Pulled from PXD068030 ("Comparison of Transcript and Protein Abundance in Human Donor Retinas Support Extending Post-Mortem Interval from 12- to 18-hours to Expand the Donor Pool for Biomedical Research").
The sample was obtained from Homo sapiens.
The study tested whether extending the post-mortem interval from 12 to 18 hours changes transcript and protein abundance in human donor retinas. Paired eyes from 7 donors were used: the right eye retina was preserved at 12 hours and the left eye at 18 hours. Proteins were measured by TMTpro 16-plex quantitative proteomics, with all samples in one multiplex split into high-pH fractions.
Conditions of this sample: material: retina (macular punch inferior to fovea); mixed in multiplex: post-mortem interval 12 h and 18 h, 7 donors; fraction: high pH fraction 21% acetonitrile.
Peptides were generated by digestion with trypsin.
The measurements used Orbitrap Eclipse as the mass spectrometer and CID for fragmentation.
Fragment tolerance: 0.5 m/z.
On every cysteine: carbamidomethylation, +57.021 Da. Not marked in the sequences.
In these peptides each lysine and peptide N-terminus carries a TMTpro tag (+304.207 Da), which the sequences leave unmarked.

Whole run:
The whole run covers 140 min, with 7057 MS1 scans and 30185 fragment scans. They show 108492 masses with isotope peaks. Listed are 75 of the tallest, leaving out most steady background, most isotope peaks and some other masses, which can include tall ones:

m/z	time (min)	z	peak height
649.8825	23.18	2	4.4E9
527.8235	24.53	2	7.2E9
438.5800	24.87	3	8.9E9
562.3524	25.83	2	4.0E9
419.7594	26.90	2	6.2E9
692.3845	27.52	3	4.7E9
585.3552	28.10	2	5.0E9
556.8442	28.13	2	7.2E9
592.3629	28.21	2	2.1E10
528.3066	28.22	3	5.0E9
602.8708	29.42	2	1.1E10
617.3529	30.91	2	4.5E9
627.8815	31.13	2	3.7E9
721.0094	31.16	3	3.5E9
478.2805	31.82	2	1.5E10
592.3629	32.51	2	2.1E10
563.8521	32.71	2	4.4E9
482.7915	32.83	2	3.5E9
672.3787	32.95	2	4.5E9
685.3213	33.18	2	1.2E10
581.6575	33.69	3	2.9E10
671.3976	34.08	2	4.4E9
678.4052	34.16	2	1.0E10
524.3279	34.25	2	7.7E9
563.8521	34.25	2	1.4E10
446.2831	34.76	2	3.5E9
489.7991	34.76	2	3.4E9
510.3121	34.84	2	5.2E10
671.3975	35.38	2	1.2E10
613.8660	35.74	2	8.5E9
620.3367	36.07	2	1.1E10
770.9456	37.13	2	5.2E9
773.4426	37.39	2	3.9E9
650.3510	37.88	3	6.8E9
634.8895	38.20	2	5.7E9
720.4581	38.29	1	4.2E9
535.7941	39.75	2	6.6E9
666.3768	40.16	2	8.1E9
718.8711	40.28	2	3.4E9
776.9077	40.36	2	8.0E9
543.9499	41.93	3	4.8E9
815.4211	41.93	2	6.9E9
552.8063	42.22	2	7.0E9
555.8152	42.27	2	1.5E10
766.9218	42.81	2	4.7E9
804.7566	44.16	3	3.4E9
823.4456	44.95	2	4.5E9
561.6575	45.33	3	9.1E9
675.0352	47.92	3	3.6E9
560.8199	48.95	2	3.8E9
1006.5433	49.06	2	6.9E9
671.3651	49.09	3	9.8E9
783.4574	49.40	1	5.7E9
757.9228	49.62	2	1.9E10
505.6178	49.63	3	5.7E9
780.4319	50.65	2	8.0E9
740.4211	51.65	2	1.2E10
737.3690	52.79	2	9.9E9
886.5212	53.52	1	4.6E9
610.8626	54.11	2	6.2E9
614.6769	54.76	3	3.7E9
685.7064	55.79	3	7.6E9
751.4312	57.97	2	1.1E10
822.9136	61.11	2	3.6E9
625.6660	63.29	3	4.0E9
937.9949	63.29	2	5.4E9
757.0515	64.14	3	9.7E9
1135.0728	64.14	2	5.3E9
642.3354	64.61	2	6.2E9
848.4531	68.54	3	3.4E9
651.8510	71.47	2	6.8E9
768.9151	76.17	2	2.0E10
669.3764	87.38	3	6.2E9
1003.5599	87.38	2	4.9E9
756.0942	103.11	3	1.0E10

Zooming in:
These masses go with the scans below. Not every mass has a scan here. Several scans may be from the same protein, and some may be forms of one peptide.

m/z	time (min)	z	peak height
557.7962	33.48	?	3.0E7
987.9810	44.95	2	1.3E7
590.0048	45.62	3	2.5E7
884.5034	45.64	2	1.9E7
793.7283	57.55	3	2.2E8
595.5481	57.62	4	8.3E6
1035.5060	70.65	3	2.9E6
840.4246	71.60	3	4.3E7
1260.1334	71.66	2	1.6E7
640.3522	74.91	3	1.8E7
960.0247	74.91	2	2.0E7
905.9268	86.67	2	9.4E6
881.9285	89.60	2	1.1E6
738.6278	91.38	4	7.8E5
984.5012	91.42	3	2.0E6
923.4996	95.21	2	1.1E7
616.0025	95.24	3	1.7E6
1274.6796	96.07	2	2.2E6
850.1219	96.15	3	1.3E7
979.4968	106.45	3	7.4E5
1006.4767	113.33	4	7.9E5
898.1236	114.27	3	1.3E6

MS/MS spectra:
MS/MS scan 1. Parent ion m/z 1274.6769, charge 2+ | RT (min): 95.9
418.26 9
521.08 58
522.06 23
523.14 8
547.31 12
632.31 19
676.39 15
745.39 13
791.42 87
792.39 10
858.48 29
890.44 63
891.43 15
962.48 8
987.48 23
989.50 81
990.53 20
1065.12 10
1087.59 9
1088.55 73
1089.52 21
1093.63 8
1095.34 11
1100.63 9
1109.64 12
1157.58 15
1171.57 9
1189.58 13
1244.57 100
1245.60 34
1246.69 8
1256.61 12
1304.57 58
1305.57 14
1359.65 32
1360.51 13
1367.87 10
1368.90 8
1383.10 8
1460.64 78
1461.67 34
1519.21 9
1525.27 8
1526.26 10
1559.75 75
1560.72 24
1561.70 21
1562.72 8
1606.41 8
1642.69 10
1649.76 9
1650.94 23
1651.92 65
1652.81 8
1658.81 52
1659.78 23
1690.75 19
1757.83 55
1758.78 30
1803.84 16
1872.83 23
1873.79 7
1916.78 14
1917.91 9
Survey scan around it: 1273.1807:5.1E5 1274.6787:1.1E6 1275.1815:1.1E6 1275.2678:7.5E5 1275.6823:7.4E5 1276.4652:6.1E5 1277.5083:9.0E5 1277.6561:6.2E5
Best match: IEEDVVVTDSGIELLTCVPR
Conf.: 99%
Protein: Xaa-Pro dipeptidase (PEPD, P12955)
Interpreted peaks:
m/z 418.26: b1
m/z 547.31: b2
m/z 632.31: y5
m/z 676.39: b3
m/z 745.39: y6
m/z 791.42: b4
m/z 792.39: b4 13C
m/z 858.48: y7
m/z 890.44: b5
m/z 891.43: b5 13C
m/z 987.48: y8
m/z 989.50: b6
m/z 990.53: b6 13C
m/z 1088.55: b7
m/z 1089.52: b7 13C
m/z 1100.63: y9
m/z 1157.58: y10
m/z 1171.57: b8-H2O
m/z 1189.58: b8
m/z 1244.57: y11
m/z 1245.60: y11 13C
m/z 1304.57: b9
m/z 1305.57: b9 13C
m/z 1359.65: y12
m/z 1360.51: y12 13C
m/z 1460.64: y13
m/z 1461.67: y13 13C
m/z 1559.75: y14
m/z 1560.72: y14 13C
m/z 1658.81: y15
m/z 1659.78: y15 13C
m/z 1690.75: b13
m/z 1757.83: y16
m/z 1758.78: y16 13C
m/z 1803.84: b14
m/z 1872.83: y17
m/z 1873.79: y17 13C

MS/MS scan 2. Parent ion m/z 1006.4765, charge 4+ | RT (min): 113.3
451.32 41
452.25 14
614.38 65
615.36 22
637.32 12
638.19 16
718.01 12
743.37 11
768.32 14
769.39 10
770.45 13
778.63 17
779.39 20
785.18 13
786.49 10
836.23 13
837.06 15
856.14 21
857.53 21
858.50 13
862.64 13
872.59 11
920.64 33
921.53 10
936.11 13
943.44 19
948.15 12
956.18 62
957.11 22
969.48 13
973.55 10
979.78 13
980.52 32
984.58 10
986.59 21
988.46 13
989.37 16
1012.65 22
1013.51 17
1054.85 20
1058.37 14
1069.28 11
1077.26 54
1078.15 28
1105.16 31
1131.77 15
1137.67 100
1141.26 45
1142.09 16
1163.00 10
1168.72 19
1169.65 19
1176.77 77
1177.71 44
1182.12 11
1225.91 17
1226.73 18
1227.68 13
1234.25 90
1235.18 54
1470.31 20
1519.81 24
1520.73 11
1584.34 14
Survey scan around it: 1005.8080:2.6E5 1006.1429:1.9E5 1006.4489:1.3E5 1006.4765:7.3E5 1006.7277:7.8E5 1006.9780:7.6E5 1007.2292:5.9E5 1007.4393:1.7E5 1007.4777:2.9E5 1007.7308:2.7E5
Best match: EHM[Oxidation]PTLEEFFEEAIEQADPENMVENEYK
Conf.: 98%
Protein: THO complex subunit 1 (THOC1, Q96FV9)
Interpreted peaks:
m/z 451.32: y1
m/z 452.25: y1 13C
m/z 614.38: y2
m/z 615.36: y2 13C
m/z 718.01: b9^2
m/z 743.37: y3
m/z 856.14: b11^2
m/z 857.53: y4
m/z 858.50: y4 13C
m/z 920.64: b12^2
m/z 936.11: y13^2
m/z 956.18: b13^2
m/z 969.48: y5-NH3
m/z 986.59: y5
m/z 1012.65: b14^2
m/z 1077.26: b15^2
m/z 1141.26: b16^2
m/z 1176.77: b17^2
m/z 1234.25: b18^2

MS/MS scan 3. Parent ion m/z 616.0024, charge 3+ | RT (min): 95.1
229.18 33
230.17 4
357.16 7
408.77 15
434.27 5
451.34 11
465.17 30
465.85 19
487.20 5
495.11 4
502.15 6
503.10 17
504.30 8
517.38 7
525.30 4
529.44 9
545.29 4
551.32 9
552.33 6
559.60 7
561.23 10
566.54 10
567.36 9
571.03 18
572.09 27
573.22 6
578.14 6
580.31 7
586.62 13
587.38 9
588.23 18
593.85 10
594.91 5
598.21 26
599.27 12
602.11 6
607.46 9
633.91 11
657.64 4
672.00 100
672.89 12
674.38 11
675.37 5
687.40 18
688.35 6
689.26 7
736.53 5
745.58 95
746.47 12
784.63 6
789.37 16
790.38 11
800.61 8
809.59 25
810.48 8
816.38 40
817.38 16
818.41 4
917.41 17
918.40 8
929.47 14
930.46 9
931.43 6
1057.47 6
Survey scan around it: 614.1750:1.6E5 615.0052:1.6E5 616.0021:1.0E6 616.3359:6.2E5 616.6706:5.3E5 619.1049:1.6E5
Best match: EGPVEIQDGLFQPL
Conf.: 99%
Protein: Rhodopsin kinase GRK1 (GRK1, Q15835)
Interpreted peaks:
m/z 229.18: y2
m/z 357.16: y3
m/z 434.27: b1
m/z 487.20: y4-NH3
m/z 529.44: b7^2
m/z 586.62: b8^2
m/z 588.23: b3
m/z 672.00: b10^2
m/z 674.38: y6
m/z 675.37: y6 13C
m/z 687.40: b4
m/z 688.35: b4 13C
m/z 736.53: b11-H2O^2
m/z 745.58: b11^2
m/z 789.37: y7
m/z 790.38: y7 13C
m/z 809.59: b12^2
m/z 816.38: b5
m/z 817.38: b5 13C
m/z 917.41: y8
m/z 918.40: y8 13C
m/z 929.47: b6
m/z 930.46: b6 13C
m/z 1057.47: b7

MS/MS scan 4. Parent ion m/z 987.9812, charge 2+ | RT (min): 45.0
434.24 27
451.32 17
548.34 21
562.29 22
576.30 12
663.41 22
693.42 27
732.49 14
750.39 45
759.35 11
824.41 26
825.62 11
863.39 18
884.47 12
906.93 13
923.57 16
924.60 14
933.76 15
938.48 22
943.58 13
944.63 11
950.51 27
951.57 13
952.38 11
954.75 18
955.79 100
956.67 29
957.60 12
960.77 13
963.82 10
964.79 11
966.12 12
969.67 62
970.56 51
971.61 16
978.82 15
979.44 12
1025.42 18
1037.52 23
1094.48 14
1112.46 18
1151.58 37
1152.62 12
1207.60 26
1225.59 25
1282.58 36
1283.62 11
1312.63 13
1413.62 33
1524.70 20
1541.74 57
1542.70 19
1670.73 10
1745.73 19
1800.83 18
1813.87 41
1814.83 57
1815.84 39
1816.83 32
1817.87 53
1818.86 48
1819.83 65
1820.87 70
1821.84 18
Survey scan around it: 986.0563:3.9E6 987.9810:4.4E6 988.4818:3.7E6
Best match: EQMMNSSISSGSGSLR
Conf.: 99%
Protein: Disks large homolog 1 (DLG1, Q12959)
Interpreted peaks:
m/z 434.24: b1
m/z 562.29: b2
m/z 576.30: y6
m/z 663.41: y7
m/z 693.42: b3
m/z 750.39: y8
m/z 824.41: b4
m/z 863.39: y9
m/z 938.48: b5
m/z 950.51: y10
m/z 951.57: y10 13C
m/z 978.82: precursor-H2O^2
m/z 1025.42: b6
m/z 1037.52: y11
m/z 1094.48: b7-H2O
m/z 1112.46: b7
m/z 1151.58: y12
m/z 1152.62: y12 13C
m/z 1207.60: b8-H2O
m/z 1225.59: b8
m/z 1282.58: y13
m/z 1283.62: y13 13C
m/z 1312.63: b9
m/z 1413.62: y14
m/z 1524.70: y15-NH3
m/z 1541.74: y15
m/z 1542.70: y15 13C
m/z 1670.73: b14-NH3
m/z 1800.83: b15

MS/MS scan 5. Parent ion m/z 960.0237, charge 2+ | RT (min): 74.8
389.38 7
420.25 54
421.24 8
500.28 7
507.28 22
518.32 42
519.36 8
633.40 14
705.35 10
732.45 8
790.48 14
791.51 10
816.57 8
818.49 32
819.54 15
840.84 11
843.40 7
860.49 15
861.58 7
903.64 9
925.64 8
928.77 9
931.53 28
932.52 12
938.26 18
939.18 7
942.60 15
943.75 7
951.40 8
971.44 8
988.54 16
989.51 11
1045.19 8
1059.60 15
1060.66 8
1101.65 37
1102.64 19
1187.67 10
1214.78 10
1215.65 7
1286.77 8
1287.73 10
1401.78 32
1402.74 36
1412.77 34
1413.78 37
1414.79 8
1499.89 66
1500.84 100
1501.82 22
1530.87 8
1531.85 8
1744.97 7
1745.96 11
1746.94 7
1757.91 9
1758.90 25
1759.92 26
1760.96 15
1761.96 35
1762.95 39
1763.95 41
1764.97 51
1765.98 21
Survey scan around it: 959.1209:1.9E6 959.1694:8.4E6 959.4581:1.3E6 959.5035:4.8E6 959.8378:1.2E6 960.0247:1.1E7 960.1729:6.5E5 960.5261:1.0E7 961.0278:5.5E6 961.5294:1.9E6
Best match: DSPTILQQVDETLR
Conf.: 99%
Protein: Protein OSCP1 (OSCP1, Q8WVF1)
Interpreted peaks:
m/z 389.38: y3
m/z 420.25: b1
m/z 421.24: b1 13C
m/z 500.28: y4-H2O
m/z 507.28: b2
m/z 518.32: y4
m/z 519.36: y4 13C
m/z 633.40: y5
m/z 705.35: b4
m/z 732.45: y6
m/z 790.48: a5
m/z 818.49: b5
m/z 819.54: b5 13C
m/z 843.40: y7-NH3
m/z 860.49: y7
m/z 861.58: y7 13C
m/z 903.64: a6
m/z 931.53: b6
m/z 932.52: b6 13C
m/z 971.44: y8-NH3
m/z 988.54: y8
m/z 989.51: y8 13C
m/z 1059.60: b7
m/z 1060.66: b7 13C
m/z 1101.65: y9
m/z 1102.64: y9 13C
m/z 1187.67: b8
m/z 1214.78: y10
m/z 1215.65: y10 13C
m/z 1286.77: b9
m/z 1401.78: b10
m/z 1412.77: y12
m/z 1413.78: y12 13C
m/z 1499.89: y13
m/z 1530.87: b11
m/z 1531.85: b11 13C
m/z 1744.97: b13

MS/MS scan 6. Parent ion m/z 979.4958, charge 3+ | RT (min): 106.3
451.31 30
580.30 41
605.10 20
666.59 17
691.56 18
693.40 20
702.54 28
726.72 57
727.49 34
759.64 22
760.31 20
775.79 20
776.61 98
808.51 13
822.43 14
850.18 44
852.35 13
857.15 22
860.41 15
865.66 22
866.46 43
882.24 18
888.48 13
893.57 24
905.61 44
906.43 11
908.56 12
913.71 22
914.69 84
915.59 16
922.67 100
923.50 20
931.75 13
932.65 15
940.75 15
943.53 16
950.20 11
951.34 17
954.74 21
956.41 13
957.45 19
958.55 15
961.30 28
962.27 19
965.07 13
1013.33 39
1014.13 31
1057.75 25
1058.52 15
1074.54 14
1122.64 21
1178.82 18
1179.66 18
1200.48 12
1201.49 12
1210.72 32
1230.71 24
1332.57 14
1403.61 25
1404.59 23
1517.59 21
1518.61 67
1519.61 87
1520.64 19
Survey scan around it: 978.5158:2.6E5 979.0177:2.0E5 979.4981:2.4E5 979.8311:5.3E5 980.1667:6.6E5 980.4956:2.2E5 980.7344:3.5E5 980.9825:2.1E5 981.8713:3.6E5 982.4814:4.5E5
Best match: ILN[Deamidated]EIDAGVCEEMTYAEIEK
Conf.: 90%
Protein: 6-phosphofructo-2-kinase/fructose-2,6-bisphosphatase 2 (PFKFB2, O60825)
Interpreted peaks:
m/z 451.31: y1
m/z 580.30: y2
m/z 693.40: y3
m/z 760.31: b11^2
m/z 822.43: y4
m/z 888.48: b5
m/z 893.57: y5
m/z 1013.33: b15-H2O^2
m/z 1074.54: b7
m/z 1122.64: b17^2
m/z 1230.71: b9
m/z 1519.61: b11
m/z 1520.64: b11 13C

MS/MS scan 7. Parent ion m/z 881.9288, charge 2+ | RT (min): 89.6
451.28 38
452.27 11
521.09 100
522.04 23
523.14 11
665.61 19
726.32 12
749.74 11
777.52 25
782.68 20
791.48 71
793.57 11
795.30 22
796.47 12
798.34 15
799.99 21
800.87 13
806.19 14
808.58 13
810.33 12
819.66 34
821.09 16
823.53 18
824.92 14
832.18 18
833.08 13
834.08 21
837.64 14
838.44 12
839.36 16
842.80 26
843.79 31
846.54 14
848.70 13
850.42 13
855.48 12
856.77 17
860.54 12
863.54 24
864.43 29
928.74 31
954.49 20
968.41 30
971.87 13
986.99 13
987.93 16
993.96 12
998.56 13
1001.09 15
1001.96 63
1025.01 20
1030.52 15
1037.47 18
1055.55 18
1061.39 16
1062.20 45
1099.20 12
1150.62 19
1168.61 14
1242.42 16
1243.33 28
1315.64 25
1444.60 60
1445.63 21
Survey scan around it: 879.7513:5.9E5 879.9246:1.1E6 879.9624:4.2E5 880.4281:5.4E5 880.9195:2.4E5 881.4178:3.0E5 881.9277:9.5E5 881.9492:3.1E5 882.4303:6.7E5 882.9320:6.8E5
Best match: EYELESLFEHY
Conf.: 99%
Protein: Xaa-Pro dipeptidase (PEPD, P12955)
Interpreted peaks:
m/z 726.32: b3
m/z 791.48: b10^2
m/z 795.30: y6
m/z 796.47: y6 13C
m/z 839.36: b4
m/z 968.41: b5
m/z 1037.47: y8
m/z 1055.55: b6
m/z 1150.62: b7-H2O
m/z 1168.61: b7
m/z 1315.64: b8
m/z 1444.60: b9
m/z 1445.63: b9 13C

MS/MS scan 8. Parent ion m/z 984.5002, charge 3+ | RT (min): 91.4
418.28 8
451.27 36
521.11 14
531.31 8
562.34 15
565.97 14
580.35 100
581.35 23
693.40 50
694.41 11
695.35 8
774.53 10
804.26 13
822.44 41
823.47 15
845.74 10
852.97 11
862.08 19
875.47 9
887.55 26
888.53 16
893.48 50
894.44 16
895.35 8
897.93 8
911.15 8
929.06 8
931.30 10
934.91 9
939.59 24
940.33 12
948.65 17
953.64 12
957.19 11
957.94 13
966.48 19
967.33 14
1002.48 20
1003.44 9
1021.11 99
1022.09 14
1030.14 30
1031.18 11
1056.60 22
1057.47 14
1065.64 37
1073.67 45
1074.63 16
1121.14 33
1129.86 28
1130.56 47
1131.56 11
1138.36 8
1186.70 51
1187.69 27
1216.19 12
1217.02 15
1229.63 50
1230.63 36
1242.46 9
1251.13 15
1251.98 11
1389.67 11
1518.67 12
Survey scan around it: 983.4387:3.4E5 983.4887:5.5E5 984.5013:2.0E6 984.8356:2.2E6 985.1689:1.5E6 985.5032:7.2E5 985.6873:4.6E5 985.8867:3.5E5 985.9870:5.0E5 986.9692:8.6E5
Compared with scan 6, the neutral mass is about 15.01 Da heavier. Recurring here: that scan's y1, y2, y3, y4 and y5. Shifted by that mass, divided by the ion's charge: that scan's b17^2 to 1129.86.
Best match: ILNEIDAGVCEEM[Oxidation]TYAEIEK
Conf.: 99%
Protein: 6-phosphofructo-2-kinase/fructose-2,6-bisphosphatase 2 (PFKFB2, O60825)
Interpreted peaks:
m/z 418.28: b1
m/z 451.27: y1
m/z 531.31: b2
m/z 562.34: y2-H2O
m/z 565.97: b8^2
m/z 580.35: y2
m/z 581.35: y2 13C
m/z 693.40: y3
m/z 694.41: y3 13C
m/z 774.53: b4
m/z 822.44: y4
m/z 823.47: y4 13C
m/z 852.97: y11-H2O^2
m/z 862.08: y11^2
m/z 875.47: y5-H2O
m/z 887.55: b5
m/z 888.53: b5 13C
m/z 893.48: y5
m/z 894.44: y5 13C
m/z 897.93: b13^2
m/z 948.65: b14^2
m/z 966.48: y14-H2O^2
m/z 1002.48: b6
m/z 1003.44: b6 13C
m/z 1021.11: b15-H2O^2
m/z 1030.14: b15^2
m/z 1056.60: y6
m/z 1057.47: y6 13C
m/z 1065.64: b16^2
m/z 1073.67: b7
m/z 1074.63: b7 13C
m/z 1121.14: b17-H2O^2
m/z 1129.86: b17^2
m/z 1130.56: b8
m/z 1131.56: b8 13C
m/z 1186.70: b18^2
m/z 1229.63: b9
m/z 1230.63: b9 13C
m/z 1251.13: b19^2
m/z 1389.67: b10
m/z 1518.67: b11

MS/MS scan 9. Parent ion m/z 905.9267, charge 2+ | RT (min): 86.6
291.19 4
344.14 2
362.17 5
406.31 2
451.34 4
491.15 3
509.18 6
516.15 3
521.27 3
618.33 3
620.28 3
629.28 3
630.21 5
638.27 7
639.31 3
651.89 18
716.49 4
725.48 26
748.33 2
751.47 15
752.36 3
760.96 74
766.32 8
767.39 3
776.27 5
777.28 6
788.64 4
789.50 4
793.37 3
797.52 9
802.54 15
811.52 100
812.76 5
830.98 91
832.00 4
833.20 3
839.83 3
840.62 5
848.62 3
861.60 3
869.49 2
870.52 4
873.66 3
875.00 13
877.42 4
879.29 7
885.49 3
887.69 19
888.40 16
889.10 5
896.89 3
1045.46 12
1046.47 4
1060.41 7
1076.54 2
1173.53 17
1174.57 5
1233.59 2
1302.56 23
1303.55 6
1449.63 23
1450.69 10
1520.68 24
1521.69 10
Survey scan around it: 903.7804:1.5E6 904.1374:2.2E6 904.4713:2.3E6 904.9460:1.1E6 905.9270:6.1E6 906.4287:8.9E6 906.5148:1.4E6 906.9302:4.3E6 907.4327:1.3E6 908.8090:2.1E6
Best match: TDTEFFQEFATGN
Conf.: 99%
Protein: Rhodopsin kinase GRK1 (GRK1, Q15835)
Interpreted peaks:
m/z 291.19: y3
m/z 344.14: y4-H2O
m/z 362.17: y4
m/z 406.31: b1
m/z 491.15: y5-H2O
m/z 509.18: y5
m/z 521.27: b2
m/z 620.28: y6-H2O
m/z 638.27: y6
m/z 639.31: y6 13C
m/z 748.33: y7-H2O
m/z 751.47: b4
m/z 752.36: b4 13C
m/z 766.32: y7
m/z 767.39: y7 13C
m/z 870.52: a5
m/z 896.89: precursor-H2O^2
m/z 1045.46: b6
m/z 1046.47: b6 13C
m/z 1060.41: y9
m/z 1173.53: b7
m/z 1174.57: b7 13C
m/z 1302.56: b8
m/z 1303.55: b8 13C
m/z 1449.63: b9
m/z 1450.69: b9 13C
m/z 1520.68: b10
m/z 1521.69: b10 13C

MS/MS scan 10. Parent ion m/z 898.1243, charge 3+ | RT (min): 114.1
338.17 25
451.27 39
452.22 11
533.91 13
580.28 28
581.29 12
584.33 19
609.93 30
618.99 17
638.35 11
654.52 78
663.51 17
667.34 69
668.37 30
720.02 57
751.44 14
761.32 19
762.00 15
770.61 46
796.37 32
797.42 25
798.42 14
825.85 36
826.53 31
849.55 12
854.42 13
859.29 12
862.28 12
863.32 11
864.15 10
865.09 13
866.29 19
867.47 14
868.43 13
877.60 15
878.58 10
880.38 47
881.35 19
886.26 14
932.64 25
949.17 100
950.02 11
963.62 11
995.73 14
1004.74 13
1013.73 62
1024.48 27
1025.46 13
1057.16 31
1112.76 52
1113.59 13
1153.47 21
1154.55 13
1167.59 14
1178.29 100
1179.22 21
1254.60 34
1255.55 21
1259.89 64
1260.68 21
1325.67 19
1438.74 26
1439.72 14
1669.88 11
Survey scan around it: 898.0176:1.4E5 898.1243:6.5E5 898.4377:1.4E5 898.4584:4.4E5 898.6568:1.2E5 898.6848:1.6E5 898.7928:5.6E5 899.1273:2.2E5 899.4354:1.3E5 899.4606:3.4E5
Best match: YAVLDEATSALTEEVESELYR
Conf.: 99%
Protein: Lysosomal cobalamin transporter ABCD4 (ABCD4, O14678)
Interpreted peaks:
m/z 338.17: y2
m/z 451.27: y3
m/z 452.22: y3 13C
m/z 533.91: b7^2
m/z 580.28: y4
m/z 581.29: y4 13C
m/z 584.33: b8^2
m/z 638.35: b3
m/z 654.52: b10-H2O^2
m/z 663.51: b10^2
m/z 667.34: y5
m/z 668.37: y5 13C
m/z 720.02: y12^2 or b11^2
m/z 751.44: b4
m/z 770.61: b12^2
m/z 796.37: y6
m/z 825.85: b13-H2O^2
m/z 849.55: y15^2
m/z 949.17: b15^2
m/z 1004.74: b16-H2O^2
m/z 1013.73: b16^2
m/z 1024.48: y8
m/z 1025.46: y8 13C
m/z 1057.16: b17^2
m/z 1112.76: b18-H2O^2 or y20^2
m/z 1153.47: y9
m/z 1154.55: y9 13C
m/z 1167.59: b8
m/z 1178.29: b19^2
m/z 1254.60: y10 or b9
m/z 1259.89: b20^2
m/z 1325.67: b10
m/z 1438.74: y12 or b11

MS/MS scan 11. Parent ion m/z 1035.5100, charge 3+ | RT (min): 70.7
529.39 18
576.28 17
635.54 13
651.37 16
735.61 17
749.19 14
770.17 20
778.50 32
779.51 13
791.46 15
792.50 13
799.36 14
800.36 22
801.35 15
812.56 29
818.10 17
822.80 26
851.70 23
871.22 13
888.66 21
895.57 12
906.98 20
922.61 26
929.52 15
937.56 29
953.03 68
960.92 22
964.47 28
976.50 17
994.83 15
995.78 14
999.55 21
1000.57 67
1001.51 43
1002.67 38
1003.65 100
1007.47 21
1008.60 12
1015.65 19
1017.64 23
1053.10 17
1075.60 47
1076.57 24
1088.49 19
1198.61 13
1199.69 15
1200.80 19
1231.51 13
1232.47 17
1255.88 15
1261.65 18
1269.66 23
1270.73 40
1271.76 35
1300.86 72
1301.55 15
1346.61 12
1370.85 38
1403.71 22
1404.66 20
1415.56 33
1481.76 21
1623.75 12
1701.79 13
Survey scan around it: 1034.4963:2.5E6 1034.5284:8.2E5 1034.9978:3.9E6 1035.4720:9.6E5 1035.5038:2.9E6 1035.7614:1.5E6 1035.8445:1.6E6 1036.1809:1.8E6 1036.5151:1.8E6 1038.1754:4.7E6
Best match: AAAM[Oxidation]LPTVGEGYGYGPESELSQASAATR
Conf.: 90%
Protein: RNA-binding protein 4B (RBM4B, Q9BQ04)
Interpreted peaks:
m/z 576.28: y6
m/z 778.50: b5
m/z 779.51: b5 13C
m/z 791.46: y8
m/z 812.56: y16^2
m/z 851.70: b14^2
m/z 922.61: y18^2
m/z 976.50: b7
m/z 1015.65: y20^2
m/z 1075.60: b8
m/z 1076.57: b8 13C
m/z 1231.51: y12-H2O
m/z 1261.65: b10
m/z 1300.86: b23^2
m/z 1346.61: y13
m/z 1370.85: b25-H2O^2
m/z 1403.71: y14
m/z 1404.66: y14 13C
m/z 1415.56: b26^2
m/z 1481.76: b12
m/z 1623.75: y16
m/z 1701.79: b14

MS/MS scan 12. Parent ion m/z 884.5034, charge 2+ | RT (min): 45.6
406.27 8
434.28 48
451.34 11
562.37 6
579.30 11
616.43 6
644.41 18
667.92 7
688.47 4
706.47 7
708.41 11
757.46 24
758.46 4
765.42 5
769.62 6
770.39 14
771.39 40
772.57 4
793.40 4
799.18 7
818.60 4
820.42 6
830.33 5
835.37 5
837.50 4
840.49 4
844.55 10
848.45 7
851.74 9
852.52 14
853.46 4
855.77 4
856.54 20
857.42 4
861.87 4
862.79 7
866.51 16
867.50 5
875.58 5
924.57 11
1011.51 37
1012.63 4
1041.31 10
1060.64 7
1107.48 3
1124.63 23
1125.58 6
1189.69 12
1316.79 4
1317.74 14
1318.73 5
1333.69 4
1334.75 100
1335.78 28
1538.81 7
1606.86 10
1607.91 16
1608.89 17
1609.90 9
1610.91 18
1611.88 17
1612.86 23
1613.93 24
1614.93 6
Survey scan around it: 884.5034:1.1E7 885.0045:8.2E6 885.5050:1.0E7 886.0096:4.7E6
Best match: EPIISSEEQK
Conf.: 99%
Protein: Cilia- and flagella-associated protein 298 (CFAP298, P57076)
Interpreted peaks:
m/z 406.27: a1
m/z 434.28: b1
m/z 451.34: y1
m/z 562.37: y2-NH3
m/z 579.30: y2
m/z 616.43: a3
m/z 644.41: b3
m/z 667.92: y9^2
m/z 708.41: y3
m/z 757.46: b4
m/z 758.46: b4 13C
m/z 820.42: y4-NH3
m/z 837.50: y4
m/z 844.55: b5
m/z 875.58: precursor-H2O^2
m/z 924.57: y5
m/z 1011.51: y6
m/z 1012.63: y6 13C
m/z 1060.64: b7
m/z 1124.63: y7
m/z 1125.58: y7 13C
m/z 1189.69: b8
m/z 1316.79: y9-H2O
m/z 1317.74: b9
m/z 1318.73: b9 13C
m/z 1334.75: y9
m/z 1335.78: y9 13C

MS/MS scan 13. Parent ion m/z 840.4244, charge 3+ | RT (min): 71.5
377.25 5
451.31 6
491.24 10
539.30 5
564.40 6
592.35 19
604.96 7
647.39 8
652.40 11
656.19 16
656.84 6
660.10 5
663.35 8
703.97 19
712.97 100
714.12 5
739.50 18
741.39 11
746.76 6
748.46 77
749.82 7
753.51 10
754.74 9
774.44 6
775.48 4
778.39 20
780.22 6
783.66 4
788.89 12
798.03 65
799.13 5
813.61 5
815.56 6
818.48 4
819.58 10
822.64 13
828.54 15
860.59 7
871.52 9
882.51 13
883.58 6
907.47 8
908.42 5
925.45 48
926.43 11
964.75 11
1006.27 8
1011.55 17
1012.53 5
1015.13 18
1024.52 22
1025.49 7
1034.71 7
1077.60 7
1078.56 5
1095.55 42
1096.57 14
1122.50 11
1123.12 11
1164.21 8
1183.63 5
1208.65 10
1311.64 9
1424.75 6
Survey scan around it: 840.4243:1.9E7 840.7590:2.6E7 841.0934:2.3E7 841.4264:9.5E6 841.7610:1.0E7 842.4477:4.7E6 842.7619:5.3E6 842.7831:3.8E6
Best match: AYLTEEN[Deamidated]GQIAVFDATNTTR
Conf.: 95%
Protein: 6-phosphofructo-2-kinase/fructose-2,6-bisphosphatase 2 (PFKFB2, O60825)
Interpreted peaks:
m/z 377.25: y3
m/z 491.24: y4
m/z 539.30: b2
m/z 592.35: y5
m/z 604.96: y11^2
m/z 652.40: b3
m/z 663.35: y6
m/z 703.97: b10-H2O^2
m/z 712.97: b10^2
m/z 739.50: b11-H2O^2
m/z 748.46: b11^2
m/z 753.51: b4
m/z 778.39: y7
m/z 788.89: b12-H2O^2
m/z 798.03: b12^2
m/z 819.58: y15^2
m/z 871.52: b13^2
m/z 882.51: b5
m/z 883.58: b5 13C
m/z 907.47: y8-H2O
m/z 925.45: y8
m/z 926.43: y8 13C
m/z 964.75: b15^2
m/z 1011.55: b6
m/z 1012.53: b6 13C
m/z 1015.13: b16^2
m/z 1024.52: y9
m/z 1025.49: y9 13C
m/z 1077.60: y10-H2O
m/z 1095.55: y10
m/z 1096.57: y10 13C
m/z 1122.50: b18^2
m/z 1164.21: b19-H2O^2
m/z 1183.63: b8
m/z 1208.65: y11
m/z 1311.64: b9
m/z 1424.75: b10

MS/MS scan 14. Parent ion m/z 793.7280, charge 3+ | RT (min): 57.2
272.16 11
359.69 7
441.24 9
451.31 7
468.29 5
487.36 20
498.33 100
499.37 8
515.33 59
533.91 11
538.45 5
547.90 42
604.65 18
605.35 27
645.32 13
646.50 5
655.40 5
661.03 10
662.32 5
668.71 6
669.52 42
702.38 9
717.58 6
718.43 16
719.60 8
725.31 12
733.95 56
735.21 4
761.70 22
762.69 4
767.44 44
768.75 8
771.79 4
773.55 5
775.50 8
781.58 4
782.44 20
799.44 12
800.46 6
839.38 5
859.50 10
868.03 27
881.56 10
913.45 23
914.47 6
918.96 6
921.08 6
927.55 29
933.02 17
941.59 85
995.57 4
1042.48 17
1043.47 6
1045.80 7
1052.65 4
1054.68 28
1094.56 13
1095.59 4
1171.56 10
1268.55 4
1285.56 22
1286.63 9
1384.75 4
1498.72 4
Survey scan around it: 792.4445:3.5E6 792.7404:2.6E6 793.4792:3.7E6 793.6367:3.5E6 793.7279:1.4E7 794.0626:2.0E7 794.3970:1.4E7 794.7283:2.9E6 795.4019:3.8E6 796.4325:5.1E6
Best match: YHIYNVNEENPGFPEPR
Conf.: 99%
Protein: Rhodopsin kinase GRK1 (GRK1, Q15835)
Interpreted peaks:
m/z 272.16: y2
m/z 359.69: b3^2
m/z 441.24: b4^2
m/z 468.29: b1
m/z 498.33: y4
m/z 499.37: y4 13C
m/z 547.90: b6^2
m/z 605.35: b2
m/z 645.32: y5
m/z 646.50: y5 13C
m/z 669.52: b8^2
m/z 702.38: y6
m/z 718.43: b3
m/z 719.60: b3 13C
m/z 725.31: b9-NH3^2 or b9-H2O^2
m/z 733.95: b9^2
m/z 799.44: y7
m/z 800.46: y7 13C
m/z 839.38: b11^2
m/z 868.03: b12^2
m/z 881.56: b4
m/z 913.45: y8
m/z 914.47: y8 13C
m/z 941.59: b13^2
m/z 995.57: b5
m/z 1042.48: y9
m/z 1043.47: y9 13C
m/z 1054.68: b15^2
m/z 1094.56: b6
m/z 1095.59: b6 13C
m/z 1171.56: y10
m/z 1268.55: y11-NH3
m/z 1285.56: y11
m/z 1286.63: y11 13C
m/z 1384.75: y12
m/z 1498.72: y13

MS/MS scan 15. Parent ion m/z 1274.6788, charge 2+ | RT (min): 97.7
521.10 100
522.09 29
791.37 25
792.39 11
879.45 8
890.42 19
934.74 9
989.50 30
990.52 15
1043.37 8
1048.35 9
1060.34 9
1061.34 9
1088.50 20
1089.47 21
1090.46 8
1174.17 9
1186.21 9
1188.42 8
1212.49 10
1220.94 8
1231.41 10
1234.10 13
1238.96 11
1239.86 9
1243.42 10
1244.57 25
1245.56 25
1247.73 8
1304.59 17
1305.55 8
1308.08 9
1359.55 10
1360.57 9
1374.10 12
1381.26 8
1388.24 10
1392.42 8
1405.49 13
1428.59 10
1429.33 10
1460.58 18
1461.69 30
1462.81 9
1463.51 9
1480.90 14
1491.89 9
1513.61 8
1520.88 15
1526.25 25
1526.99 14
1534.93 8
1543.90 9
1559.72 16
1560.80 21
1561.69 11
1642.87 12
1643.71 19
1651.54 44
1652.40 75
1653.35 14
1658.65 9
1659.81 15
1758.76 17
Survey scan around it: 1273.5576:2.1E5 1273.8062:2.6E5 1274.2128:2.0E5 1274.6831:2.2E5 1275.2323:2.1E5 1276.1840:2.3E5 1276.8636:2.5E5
Same precursor as scan 1, but 2 min later. Recurring here: scan 1's b6, b7, b9, y11, y12, y13, y14 and y15.
Best match: IEEDVVVTDSGIELLTCVPR
Conf.: 90%
Protein: Xaa-Pro dipeptidase (PEPD, P12955)
Interpreted peaks:
m/z 791.37: b4
m/z 792.39: b4 13C
m/z 879.45: y16^2
m/z 890.42: b5
m/z 989.50: b6
m/z 990.52: b6 13C
m/z 1088.50: b7
m/z 1244.57: y11
m/z 1304.59: b9
m/z 1305.55: b9 13C
m/z 1359.55: y12
m/z 1360.57: y12 13C
m/z 1460.58: y13
m/z 1559.72: y14
m/z 1658.65: y15

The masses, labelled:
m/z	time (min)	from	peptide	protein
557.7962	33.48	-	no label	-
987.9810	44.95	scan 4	EQMMNSSISSGSGSLR	DLG1
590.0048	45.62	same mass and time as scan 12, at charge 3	EPIISSEEQK	CFAP298
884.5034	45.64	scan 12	EPIISSEEQK	CFAP298
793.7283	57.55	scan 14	YHIYNVNEENPGFPEPR	GRK1
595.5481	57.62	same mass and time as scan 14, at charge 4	YHIYNVNEENPGFPEPR	GRK1
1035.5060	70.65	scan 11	AAAM[Oxidation]LPTVGEGYGYGPESELSQASAATR	RBM4B
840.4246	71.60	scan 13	AYLTEEN[Deamidated]GQIAVFDATNTTR	PFKFB2
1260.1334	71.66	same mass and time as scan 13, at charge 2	AYLTEEN[Deamidated]GQIAVFDATNTTR	PFKFB2
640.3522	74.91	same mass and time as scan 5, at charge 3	DSPTILQQVDETLR	OSCP1
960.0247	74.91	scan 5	DSPTILQQVDETLR	OSCP1
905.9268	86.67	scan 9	TDTEFFQEFATGN	GRK1
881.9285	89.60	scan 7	EYELESLFEHY	PEPD
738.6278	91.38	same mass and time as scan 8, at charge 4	ILNEIDAGVCEEM[Oxidation]TYAEIEK	PFKFB2
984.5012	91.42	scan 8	ILNEIDAGVCEEM[Oxidation]TYAEIEK	PFKFB2
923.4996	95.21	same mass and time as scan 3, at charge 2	EGPVEIQDGLFQPL	GRK1
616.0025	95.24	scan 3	EGPVEIQDGLFQPL	GRK1
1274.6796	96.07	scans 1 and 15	IEEDVVVTDSGIELLTCVPR	PEPD
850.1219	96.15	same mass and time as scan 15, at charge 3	IEEDVVVTDSGIELLTCVPR	PEPD
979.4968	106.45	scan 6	ILN[Deamidated]EIDAGVCEEMTYAEIEK	PFKFB2
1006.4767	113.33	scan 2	EHM[Oxidation]PTLEEFFEEAIEQADPENMVENEYK	THOC1
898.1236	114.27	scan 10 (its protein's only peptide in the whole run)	YAVLDEATSALTEEVESELYR	ABCD4 (rests on one peptide)

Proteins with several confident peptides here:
- Scans 1, 7 and 15: 2 peptides of Xaa-Pro dipeptidase (PEPD, P12955). These scans cover residues 219-229 and 451-470 of its 493 residues.
- Scans 3, 9 and 14: 3 peptides of Rhodopsin kinase GRK1 (GRK1, Q15835). These scans cover residues 136-149, 277-293 and 501-513 of its 563 residues.
- Scans 6, 8 and 13: 2 peptides of 6-phosphofructo-2-kinase/fructose-2,6-bisphosphatase 2 (PFKFB2, O60825). These scans cover residues 115-134 and 323-342 of its 505 residues.